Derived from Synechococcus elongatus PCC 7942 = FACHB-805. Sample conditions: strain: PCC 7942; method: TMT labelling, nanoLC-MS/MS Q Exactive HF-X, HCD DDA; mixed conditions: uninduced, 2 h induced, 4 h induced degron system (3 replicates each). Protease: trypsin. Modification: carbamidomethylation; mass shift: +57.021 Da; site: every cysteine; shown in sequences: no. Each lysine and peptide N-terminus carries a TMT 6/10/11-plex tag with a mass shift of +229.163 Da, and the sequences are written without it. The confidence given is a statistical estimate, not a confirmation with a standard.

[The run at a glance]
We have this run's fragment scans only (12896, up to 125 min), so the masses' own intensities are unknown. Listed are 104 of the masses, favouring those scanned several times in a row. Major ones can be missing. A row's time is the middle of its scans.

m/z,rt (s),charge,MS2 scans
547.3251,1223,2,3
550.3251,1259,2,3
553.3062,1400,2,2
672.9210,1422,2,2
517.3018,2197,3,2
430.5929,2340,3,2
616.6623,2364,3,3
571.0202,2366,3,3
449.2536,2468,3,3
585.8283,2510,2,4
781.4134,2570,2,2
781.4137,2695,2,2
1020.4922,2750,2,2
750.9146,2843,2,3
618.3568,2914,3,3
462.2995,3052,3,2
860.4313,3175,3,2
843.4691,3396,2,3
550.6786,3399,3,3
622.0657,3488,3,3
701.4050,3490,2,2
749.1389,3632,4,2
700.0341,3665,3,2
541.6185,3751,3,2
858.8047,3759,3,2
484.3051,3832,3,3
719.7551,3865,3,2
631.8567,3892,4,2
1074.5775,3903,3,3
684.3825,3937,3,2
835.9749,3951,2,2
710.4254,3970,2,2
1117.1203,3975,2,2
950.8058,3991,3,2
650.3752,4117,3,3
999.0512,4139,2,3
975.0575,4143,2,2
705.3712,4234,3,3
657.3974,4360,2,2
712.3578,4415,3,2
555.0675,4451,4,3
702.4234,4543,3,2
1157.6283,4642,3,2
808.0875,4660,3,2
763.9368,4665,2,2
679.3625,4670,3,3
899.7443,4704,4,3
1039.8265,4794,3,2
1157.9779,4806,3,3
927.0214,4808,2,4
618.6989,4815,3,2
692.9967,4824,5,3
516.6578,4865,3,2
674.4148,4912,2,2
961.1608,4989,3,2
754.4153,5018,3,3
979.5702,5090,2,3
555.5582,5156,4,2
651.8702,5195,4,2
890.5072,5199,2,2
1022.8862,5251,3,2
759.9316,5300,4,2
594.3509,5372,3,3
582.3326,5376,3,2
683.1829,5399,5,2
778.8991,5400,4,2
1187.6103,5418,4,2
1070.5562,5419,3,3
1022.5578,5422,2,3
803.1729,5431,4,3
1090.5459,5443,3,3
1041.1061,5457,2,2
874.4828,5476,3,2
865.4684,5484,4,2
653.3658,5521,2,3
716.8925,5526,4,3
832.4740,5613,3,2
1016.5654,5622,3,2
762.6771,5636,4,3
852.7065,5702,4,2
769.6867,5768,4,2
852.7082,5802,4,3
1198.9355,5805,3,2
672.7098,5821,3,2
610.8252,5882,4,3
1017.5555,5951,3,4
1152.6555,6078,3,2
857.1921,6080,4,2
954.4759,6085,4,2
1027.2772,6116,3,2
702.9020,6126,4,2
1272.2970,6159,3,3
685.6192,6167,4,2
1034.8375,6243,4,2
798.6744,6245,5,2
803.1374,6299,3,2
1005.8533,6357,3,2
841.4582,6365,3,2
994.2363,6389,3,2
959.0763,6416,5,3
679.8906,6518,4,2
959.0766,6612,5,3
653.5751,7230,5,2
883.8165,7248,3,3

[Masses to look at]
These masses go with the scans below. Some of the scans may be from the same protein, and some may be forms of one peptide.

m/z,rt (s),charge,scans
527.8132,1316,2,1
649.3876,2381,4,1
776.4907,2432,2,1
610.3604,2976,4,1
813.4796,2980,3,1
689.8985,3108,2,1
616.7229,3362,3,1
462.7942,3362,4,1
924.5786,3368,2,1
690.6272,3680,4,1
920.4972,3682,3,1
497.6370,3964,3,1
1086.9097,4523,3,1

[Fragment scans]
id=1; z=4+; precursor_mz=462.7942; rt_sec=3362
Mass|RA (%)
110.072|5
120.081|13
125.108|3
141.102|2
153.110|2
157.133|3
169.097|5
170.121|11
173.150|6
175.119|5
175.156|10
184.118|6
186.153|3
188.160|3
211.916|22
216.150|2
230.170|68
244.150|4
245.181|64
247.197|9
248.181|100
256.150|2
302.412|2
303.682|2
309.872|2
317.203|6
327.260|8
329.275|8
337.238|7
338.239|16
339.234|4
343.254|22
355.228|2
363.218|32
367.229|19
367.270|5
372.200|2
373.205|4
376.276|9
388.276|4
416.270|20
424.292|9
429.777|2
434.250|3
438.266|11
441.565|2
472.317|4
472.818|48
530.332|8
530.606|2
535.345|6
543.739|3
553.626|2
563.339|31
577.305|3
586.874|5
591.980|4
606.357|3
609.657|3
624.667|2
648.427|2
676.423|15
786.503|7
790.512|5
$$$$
Potential peptides:
  SVFIIDPNKK, 0.99
From: 1-Cys peroxiredoxin (Synpcc7942_2449, Q31KE0)
What each peak is:
immonium F	120.08
tag ion	230.17
y2^3	245.18
b1	317.20
y2^2	367.27
y1	376.28
a2	388.28
b2	416.27
y3^2	424.29
y4^2	472.82
y5^2	530.33
a3	535.35
b3	563.34
y6^2	586.87
a4	648.43
b4	676.42

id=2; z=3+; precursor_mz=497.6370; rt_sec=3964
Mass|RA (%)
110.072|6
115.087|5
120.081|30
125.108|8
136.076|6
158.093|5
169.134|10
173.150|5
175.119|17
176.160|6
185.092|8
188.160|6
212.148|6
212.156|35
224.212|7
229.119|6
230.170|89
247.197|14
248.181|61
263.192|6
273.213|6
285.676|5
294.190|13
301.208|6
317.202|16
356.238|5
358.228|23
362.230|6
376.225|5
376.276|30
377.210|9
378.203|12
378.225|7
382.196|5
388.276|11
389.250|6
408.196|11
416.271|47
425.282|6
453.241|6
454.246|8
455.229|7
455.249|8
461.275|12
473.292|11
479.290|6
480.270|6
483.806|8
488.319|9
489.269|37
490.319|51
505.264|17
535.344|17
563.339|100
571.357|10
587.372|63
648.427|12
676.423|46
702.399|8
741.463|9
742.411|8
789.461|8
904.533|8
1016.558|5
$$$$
Relative to scan 1, this peptide measures about 357.26 Da lighter. The peaks in common include that scan's b1, b2, b3, b4 and y1. Moved by the same mass, divided by the ion's charge: scan 1's y4^2 to 294.19 (y3^2 here).
Potential peptides:
  SVFIIDPNK, 0.99
From: 1-Cys peroxiredoxin (Synpcc7942_2449, Q31KE0)
What each peak is:
immonium F	120.08
int ID	229.12
tag ion	230.17
y3-NH3^2	285.68
y3^2	294.19
b1	317.20
y1	376.28
a2	388.28
b2	416.27
y2-NH3	473.29
int FIID	489.27
y2	490.32
a3	535.34
b3	563.34
y3	587.37
a4	648.43
b4	676.42
y4	702.40
b6	904.53

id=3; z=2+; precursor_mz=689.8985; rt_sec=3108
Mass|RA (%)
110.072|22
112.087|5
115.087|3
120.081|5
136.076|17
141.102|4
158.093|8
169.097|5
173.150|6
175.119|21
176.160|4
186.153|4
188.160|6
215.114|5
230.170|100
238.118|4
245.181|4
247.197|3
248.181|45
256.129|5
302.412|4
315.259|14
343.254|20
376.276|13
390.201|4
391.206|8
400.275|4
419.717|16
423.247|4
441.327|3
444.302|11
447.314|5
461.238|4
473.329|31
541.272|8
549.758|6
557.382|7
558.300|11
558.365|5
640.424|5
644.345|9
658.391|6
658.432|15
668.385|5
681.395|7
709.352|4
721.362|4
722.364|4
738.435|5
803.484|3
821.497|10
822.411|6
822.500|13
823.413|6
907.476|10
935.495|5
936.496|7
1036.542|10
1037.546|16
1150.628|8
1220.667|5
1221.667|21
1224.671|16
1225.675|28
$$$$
Potential peptides:
  LTLTYPASAGR, 0.99
From: 1-Cys peroxiredoxin (Synpcc7942_2449, Q31KE0)
What each peak is:
immonium R-NH3	112.09
immonium Y	136.08
y1-NH3	158.09
y1	175.12
y2-NH3	215.11
tag ion	230.17
int PAS-H2O	238.12
int PAS	256.13
a1	315.26
b1	343.25
b2	444.30
y6-NH3	541.27
b3	557.38
y6	558.30
b4-H2O	640.42
b4	658.43
y7	721.36
b5-H2O	803.48
b5	821.50
y8	822.41
y8 13C	823.41
y9	935.50
y10	1036.54

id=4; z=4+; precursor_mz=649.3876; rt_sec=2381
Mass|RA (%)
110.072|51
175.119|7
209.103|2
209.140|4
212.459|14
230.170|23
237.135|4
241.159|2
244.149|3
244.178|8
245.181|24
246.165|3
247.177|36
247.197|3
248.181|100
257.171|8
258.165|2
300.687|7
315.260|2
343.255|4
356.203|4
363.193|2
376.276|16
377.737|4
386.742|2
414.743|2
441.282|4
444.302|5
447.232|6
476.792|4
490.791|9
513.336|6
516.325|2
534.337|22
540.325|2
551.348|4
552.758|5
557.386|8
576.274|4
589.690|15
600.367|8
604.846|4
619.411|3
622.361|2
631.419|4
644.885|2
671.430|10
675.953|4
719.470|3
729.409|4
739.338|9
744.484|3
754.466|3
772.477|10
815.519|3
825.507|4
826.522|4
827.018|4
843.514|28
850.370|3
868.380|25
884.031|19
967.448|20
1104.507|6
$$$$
Potential peptides:
  RNVKPIALSVDDVESHK, 0.99
From: 1-Cys peroxiredoxin (Synpcc7942_2449, Q31KE0)
What each peak is:
immonium H	110.07
tag ion	230.17
y2^2	257.17
y3^2	300.69
y4-H2O^2	356.20
y1	376.28
y5^2	414.74
y2	513.34
b11^3	551.35
b12^3	589.69
y3	600.37
b7^2	619.41
prec-H2O^4	644.89
b8^2	675.95
b9^2	719.47
y4	729.41
b11^2	826.52
b11^2 13C	827.02
b12^2	884.03

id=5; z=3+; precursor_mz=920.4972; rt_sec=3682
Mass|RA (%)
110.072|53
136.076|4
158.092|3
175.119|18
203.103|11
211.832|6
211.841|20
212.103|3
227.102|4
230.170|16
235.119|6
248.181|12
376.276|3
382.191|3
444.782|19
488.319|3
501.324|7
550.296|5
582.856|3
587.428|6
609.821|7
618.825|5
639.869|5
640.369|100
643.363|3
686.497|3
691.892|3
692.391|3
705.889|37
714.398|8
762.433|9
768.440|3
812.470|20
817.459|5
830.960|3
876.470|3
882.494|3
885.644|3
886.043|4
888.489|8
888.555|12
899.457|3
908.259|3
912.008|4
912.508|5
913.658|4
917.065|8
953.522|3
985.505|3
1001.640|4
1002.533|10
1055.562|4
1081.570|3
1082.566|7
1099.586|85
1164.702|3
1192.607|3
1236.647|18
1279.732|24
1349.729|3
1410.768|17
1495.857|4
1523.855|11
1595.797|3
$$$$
Potential peptides:
  KVSDLYDMIHPNANNTLTVR, 0.99
From: 1-Cys peroxiredoxin (Synpcc7942_2449, Q31KE0)
What each peak is:
immonium H	110.07
immonium Y	136.08
y1-NH3	158.09
y1	175.12
int PN	212.10
tag ion	230.17
int HP	235.12
int MIH	382.19
b4^2	444.78
y4	488.32
b5^2	501.32
y10^2	550.30
b6^2	582.86
b1	587.43
y11-H2O^2	609.82
y11^2	618.83
b7^2	640.37
b2	686.50
b8^2	705.89
b9^2	762.43
y7	817.46
b10^2	830.96
y8	888.49
b4	888.56
y9-NH3	985.51
b5	1001.64
y9	1002.53
y10-H2O	1081.57
y10-NH3	1082.57
y10	1099.59
b6	1164.70
y11	1236.65
b7	1279.73
y12	1349.73
b8	1410.77
a9	1495.86
b9	1523.86
y14	1595.80

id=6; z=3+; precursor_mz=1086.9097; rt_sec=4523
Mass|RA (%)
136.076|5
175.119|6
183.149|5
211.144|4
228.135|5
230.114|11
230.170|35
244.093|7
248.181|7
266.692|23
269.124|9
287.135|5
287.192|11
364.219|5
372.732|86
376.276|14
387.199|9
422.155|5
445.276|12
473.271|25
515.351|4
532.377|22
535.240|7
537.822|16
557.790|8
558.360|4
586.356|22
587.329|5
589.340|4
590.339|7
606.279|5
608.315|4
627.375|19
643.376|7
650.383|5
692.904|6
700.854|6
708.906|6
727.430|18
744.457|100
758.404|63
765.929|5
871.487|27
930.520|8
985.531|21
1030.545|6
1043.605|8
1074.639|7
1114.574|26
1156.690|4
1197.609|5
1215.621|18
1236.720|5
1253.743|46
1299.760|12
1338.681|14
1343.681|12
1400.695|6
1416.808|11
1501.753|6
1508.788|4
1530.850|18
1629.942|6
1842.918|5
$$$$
Potential peptides:
  GWIGDINETQGTQVNYPILADPDRK, 0.99
From: 1-Cys peroxiredoxin (Synpcc7942_2449, Q31KE0)
What each peak is:
immonium Y	136.08
int PI-CO	183.15
int PI	211.14
int IN	228.14
int TQ	230.11
tag ion	230.17
int NE	244.09
y2^2	266.69
int TQG-H2O	269.12
int TQG	287.14
b1	287.19
y4-NH3^2	364.22
y4^2	372.73
y1	376.28
a2	445.28
b2	473.27
y2-NH3	515.35
y2	532.38
a3	558.36
b3	586.36
y9^2	627.38
b4	643.38
y10^2	708.91
y4-NH3	727.43
y4	744.46
b5	758.40
y11^2	765.93
b6	871.49
y6	930.52
b7	985.53
y7	1043.61
b8	1114.57
y8	1156.69
b9-H2O	1197.61
b9	1215.62
y9-NH3	1236.72
y9	1253.74
b10	1343.68
b11	1400.70
y10	1416.81
b12	1501.75
y11	1530.85
b15	1842.92

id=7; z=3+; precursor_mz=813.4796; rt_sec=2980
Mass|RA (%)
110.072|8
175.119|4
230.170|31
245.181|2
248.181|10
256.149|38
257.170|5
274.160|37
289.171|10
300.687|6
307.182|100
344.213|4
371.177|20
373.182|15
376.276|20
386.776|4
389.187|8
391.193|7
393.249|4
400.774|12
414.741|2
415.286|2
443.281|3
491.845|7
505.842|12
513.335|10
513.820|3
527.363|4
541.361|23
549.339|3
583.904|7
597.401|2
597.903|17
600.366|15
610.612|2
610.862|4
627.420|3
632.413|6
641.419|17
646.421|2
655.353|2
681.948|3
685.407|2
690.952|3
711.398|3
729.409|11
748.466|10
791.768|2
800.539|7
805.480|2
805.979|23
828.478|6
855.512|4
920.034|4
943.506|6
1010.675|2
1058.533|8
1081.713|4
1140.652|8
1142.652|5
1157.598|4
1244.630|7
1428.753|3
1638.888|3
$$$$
Relative to scan 4, this peptide measures about 156.10 Da lighter. Shared peaks include that scan's y1, y2, y2^2, y3, y3^2, y4 and y5^2. Shifted by that mass, divided by the ion's charge: scan 4's b7^2 to 541.36 (b6^2 here), b8^2 to 597.90 (b7^2 here), b9^2 to 641.42 (b8^2 here), b11^2 to 748.47 (b10^2 here), b12^2 to 805.98 (b11^2 here).
Potential peptides:
  NVKPIALSVDDVESHK, 0.99
From: 1-Cys peroxiredoxin (Synpcc7942_2449, Q31KE0)
What each peak is:
immonium H	110.07
tag ion	230.17
y2^2	257.17
y3^2	300.69
b1	344.21
y1	376.28
b3^2	400.77
y5^2	414.74
a2	415.29
b2	443.28
b5^2	505.84
y2	513.34
b6^2	541.36
b7^2	597.90
y3	600.37
b8-H2O^2	632.41
b8^2	641.42
b9-H2O^2	681.95
b9^2	690.95
y4-H2O	711.40
y4	729.41
b10^2	748.47
b3	800.54
b11^2	805.98
y5	828.48
b12^2	855.51
b13^2	920.03
y6	943.51
b5	1010.68
y7	1058.53
b6	1081.71
y8	1157.60
y9	1244.63
y11	1428.75
y13	1638.89

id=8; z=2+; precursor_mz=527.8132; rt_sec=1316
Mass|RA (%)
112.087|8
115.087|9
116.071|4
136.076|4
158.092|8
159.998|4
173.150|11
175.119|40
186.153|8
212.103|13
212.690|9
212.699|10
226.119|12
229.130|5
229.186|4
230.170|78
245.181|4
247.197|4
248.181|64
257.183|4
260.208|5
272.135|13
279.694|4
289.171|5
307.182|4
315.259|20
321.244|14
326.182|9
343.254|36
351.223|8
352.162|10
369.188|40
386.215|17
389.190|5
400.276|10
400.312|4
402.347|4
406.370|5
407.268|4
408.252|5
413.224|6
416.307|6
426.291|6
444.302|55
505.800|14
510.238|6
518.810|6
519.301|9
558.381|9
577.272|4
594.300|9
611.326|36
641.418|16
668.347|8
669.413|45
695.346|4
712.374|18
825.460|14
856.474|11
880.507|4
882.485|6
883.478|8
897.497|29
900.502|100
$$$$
Potential peptides:
  LTPQPNR, 0.90
From: 1-Cys peroxiredoxin (Synpcc7942_2449, Q31KE0)
What each peak is:
immonium R-NH3	112.09
y1-NH3	158.09
y1	175.12
tag ion	230.17
y2-NH3	272.14
a1	315.26
b1	343.25
y3-NH3	369.19
y3	386.22
a2	416.31
b2-H2O	426.29
b2	444.30
prec-H2O^2	518.81
prec-NH3^2	519.30
y5-NH3	594.30
y5	611.33
a4	641.42
b4	669.41
y6-NH3	695.35
y6	712.37
b6	880.51

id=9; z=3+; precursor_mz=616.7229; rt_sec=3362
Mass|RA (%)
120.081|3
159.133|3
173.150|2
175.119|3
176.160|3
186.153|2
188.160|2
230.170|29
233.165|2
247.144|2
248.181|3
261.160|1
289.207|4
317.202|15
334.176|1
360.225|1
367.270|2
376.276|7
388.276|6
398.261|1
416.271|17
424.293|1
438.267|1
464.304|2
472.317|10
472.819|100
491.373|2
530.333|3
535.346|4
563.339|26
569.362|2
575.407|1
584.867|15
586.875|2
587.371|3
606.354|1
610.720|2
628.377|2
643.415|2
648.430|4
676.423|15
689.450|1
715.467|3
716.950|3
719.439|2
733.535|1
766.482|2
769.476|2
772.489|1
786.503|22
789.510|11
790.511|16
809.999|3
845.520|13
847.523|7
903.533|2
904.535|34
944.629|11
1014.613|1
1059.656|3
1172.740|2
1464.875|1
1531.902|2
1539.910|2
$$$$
The same neutral mass as scan 1, in a different charge state and at about the same time. Recurring here: scan 1's b3, b4, y1, y2^2, y3^2, y4^2, y5^2 and y6^2.
Potential peptides:
  SVFIIDPNKK, 0.99
From: 1-Cys peroxiredoxin (Synpcc7942_2449, Q31KE0)
What each peak is:
immonium F	120.08
tag ion	230.17
int FI-CO	233.17
int VF	247.14
int FI	261.16
a1	289.21
b1	317.20
y2^2	367.27
y1	376.28
a2	388.28
b2-H2O	398.26
b2	416.27
y3^2	424.29
y4-NH3^2	464.30
y4^2	472.82
y5^2	530.33
a3	535.35
b3	563.34
int PNK	569.36
y6^2	586.88
prec-H2O^3	610.72
y7^2	643.42
a4	648.43
b4	676.42
y8^2	716.95
y2	733.54
y9^2	766.48
b5	789.51
b6	904.54
y4	944.63
y5	1059.66
y6	1172.74

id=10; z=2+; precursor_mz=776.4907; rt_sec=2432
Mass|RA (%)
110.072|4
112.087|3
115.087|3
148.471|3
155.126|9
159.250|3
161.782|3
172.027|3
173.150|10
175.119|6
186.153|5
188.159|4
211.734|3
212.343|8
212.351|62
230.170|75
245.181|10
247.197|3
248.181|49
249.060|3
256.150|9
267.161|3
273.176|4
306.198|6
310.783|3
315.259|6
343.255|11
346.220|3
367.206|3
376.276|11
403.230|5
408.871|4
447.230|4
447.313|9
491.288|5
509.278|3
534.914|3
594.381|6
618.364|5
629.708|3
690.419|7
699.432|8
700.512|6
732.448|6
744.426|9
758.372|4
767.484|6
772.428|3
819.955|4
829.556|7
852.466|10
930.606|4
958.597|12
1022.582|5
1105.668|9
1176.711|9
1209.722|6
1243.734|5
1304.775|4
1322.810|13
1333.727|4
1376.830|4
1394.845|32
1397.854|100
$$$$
Potential peptides:
  LKEEFAK, 0.99
From: 1-Cys peroxiredoxin (Synpcc7942_2449, Q31KE0)
What each peak is:
tag ion	230.17
a1	315.26
b1	343.26
y1	376.28
y2	447.31
y3	594.38
b2	700.51
prec-H2O^2	767.48
b3	829.56
y5	852.47
a4	930.61
b4	958.60
b5	1105.67
b6	1176.71
y6	1209.72

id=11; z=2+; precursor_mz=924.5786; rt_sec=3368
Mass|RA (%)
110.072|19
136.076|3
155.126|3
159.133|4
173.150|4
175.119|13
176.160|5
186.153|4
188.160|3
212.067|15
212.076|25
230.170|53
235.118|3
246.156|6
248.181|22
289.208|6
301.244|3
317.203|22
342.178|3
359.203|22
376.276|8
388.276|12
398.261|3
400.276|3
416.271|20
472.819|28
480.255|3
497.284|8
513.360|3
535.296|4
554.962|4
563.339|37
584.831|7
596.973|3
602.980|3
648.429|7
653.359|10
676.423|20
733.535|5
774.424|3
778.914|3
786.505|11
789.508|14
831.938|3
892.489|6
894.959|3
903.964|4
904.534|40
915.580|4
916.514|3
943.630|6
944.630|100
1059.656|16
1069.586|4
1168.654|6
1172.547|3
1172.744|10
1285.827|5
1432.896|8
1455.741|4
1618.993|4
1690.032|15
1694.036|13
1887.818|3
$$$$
Same neutral mass as scan 9, at another charge and at about the same time. The peaks in common include that scan's b4, b5, b6, y1, y2, y4, y5 and y6.
Potential peptides:
  SVFIIDPNKK, 0.99
From: 1-Cys peroxiredoxin (Synpcc7942_2449, Q31KE0)
What each peak is:
tag ion	230.17
a1	289.21
b1	317.20
y1	376.28
a2	388.28
b2-H2O	398.26
b2	416.27
b3	563.34
a4	648.43
b4	676.42
y2	733.54
b5	789.51
b6	904.53
prec-H2O^2	915.58
y4	944.63
y5	1059.66
y6	1172.74
y7	1285.83
y8	1432.90

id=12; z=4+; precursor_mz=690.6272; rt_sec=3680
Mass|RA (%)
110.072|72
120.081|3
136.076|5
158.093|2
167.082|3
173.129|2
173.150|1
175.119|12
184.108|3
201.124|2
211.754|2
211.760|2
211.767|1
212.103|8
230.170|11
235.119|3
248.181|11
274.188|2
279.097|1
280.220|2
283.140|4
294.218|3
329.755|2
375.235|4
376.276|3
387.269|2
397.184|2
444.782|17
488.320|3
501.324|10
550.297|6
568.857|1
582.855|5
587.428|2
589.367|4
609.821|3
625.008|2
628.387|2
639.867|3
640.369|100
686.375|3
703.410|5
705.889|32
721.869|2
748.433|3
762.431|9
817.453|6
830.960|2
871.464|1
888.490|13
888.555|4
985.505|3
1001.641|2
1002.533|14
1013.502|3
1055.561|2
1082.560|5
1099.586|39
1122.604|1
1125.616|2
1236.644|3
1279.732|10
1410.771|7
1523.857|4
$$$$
Same neutral mass as scan 5, in a different charge state and at about the same time. The peaks in common include scan 5's y1, y4, y7, y8, y9, y10, y10^2 and y11.
Potential peptides:
  KVSDLYDMIHPNANNTLTVR, 0.99
From: 1-Cys peroxiredoxin (Synpcc7942_2449, Q31KE0)
What each peak is:
immonium H	110.07
immonium Y	136.08
y1-NH3	158.09
int TV-CO	173.13
y1	175.12
int PN-CO	184.11
int TV	201.12
int PN	212.10
tag ion	230.17
int HP	235.12
y2	274.19
int YD	279.10
int PNA	283.14
b1^2	294.22
y3	375.24
b3^2	387.27
int PNAN	397.18
b4^2	444.78
y4	488.32
b5^2	501.32
y10^2	550.30
b6^2	582.86
b1	587.43
y5	589.37
y11-H2O^2	609.82
b7^2	640.37
y6	703.41
b8^2	705.89
b9^2	762.43
y7	817.45
b10^2	830.96
y8-NH3	871.46
y8	888.49
b4	888.56
y9-NH3	985.51
b5	1001.64
y9	1002.53
y10-NH3	1082.56
y10	1099.59
y11	1236.64
b7	1279.73
b8	1410.77
b9	1523.86

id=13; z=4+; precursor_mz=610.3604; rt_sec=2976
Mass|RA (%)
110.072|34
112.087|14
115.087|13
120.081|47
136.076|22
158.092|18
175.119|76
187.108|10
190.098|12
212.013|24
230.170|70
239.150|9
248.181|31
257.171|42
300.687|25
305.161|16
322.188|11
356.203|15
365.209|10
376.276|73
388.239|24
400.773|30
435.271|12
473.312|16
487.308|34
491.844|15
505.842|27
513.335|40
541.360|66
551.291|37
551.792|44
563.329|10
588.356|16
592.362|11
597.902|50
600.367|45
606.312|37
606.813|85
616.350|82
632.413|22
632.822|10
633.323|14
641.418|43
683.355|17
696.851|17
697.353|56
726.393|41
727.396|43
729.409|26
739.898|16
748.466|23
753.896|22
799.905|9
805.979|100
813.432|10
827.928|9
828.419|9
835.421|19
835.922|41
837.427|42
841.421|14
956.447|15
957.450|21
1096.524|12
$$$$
Same neutral mass as scan 7, at another charge and at about the same time. Shared peaks include that scan's b10^2, b11^2, y1, y2, y2^2, y3, y3^2 and y4.
Potential peptides:
  NVKPIALSVDDVESHK, 0.99
From: 1-Cys peroxiredoxin (Synpcc7942_2449, Q31KE0)
What each peak is:
immonium H	110.07
tag ion	230.17
y2^2	257.17
y3^2	300.69
y4-H2O^2	356.20
y4^2	365.21
y1	376.28
b3^2	400.77
b5^2	505.84
y2	513.34
b6^2	541.36
b7^2	597.90
y3	600.37
b8-H2O^2	632.41
b8^2	641.42
y4	729.41
b10^2	748.47
b11^2	805.98
Likely interfering peptide: GTVEVRDDYQLFR (3+, m/z 609.66): y1 175.12, y2 322.19, b2 388.24, y3 435.27, b3 487.31, y4 563.33, b4 616.35, y5 726.39, y6 841.42, y7 956.45

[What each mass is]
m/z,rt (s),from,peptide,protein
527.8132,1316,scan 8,LTPQPNR,1-Cys peroxiredoxin (Q31KE0)
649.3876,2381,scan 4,RNVKPIALSVDDVESHK,1-Cys peroxiredoxin (Q31KE0)
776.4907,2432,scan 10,LKEEFAK,1-Cys peroxiredoxin (Q31KE0)
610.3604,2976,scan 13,NVKPIALSVDDVESHK,1-Cys peroxiredoxin (Q31KE0)
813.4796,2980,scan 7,NVKPIALSVDDVESHK,1-Cys peroxiredoxin (Q31KE0)
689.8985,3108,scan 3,LTLTYPASAGR,1-Cys peroxiredoxin (Q31KE0)
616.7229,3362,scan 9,SVFIIDPNKK,1-Cys peroxiredoxin (Q31KE0)
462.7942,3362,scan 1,SVFIIDPNKK,1-Cys peroxiredoxin (Q31KE0)
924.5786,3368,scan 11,SVFIIDPNKK,1-Cys peroxiredoxin (Q31KE0)
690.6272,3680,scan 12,KVSDLYDMIHPNANNTLTVR,1-Cys peroxiredoxin (Q31KE0)
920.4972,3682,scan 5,KVSDLYDMIHPNANNTLTVR,1-Cys peroxiredoxin (Q31KE0)
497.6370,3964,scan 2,SVFIIDPNK,1-Cys peroxiredoxin (Q31KE0)
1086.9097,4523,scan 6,GWIGDINETQGTQVNYPILADPDRK,1-Cys peroxiredoxin (Q31KE0)

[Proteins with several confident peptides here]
- Scans 1, 2, 3, 4, 5, 6, 7, 8, 9, 10, 11, 12 and 13: 9 peptides of 1-Cys peroxiredoxin (Synpcc7942_2449, Q31KE0). These scans cover residues 55-132, 135-145 and 205-211 of its 211 residues.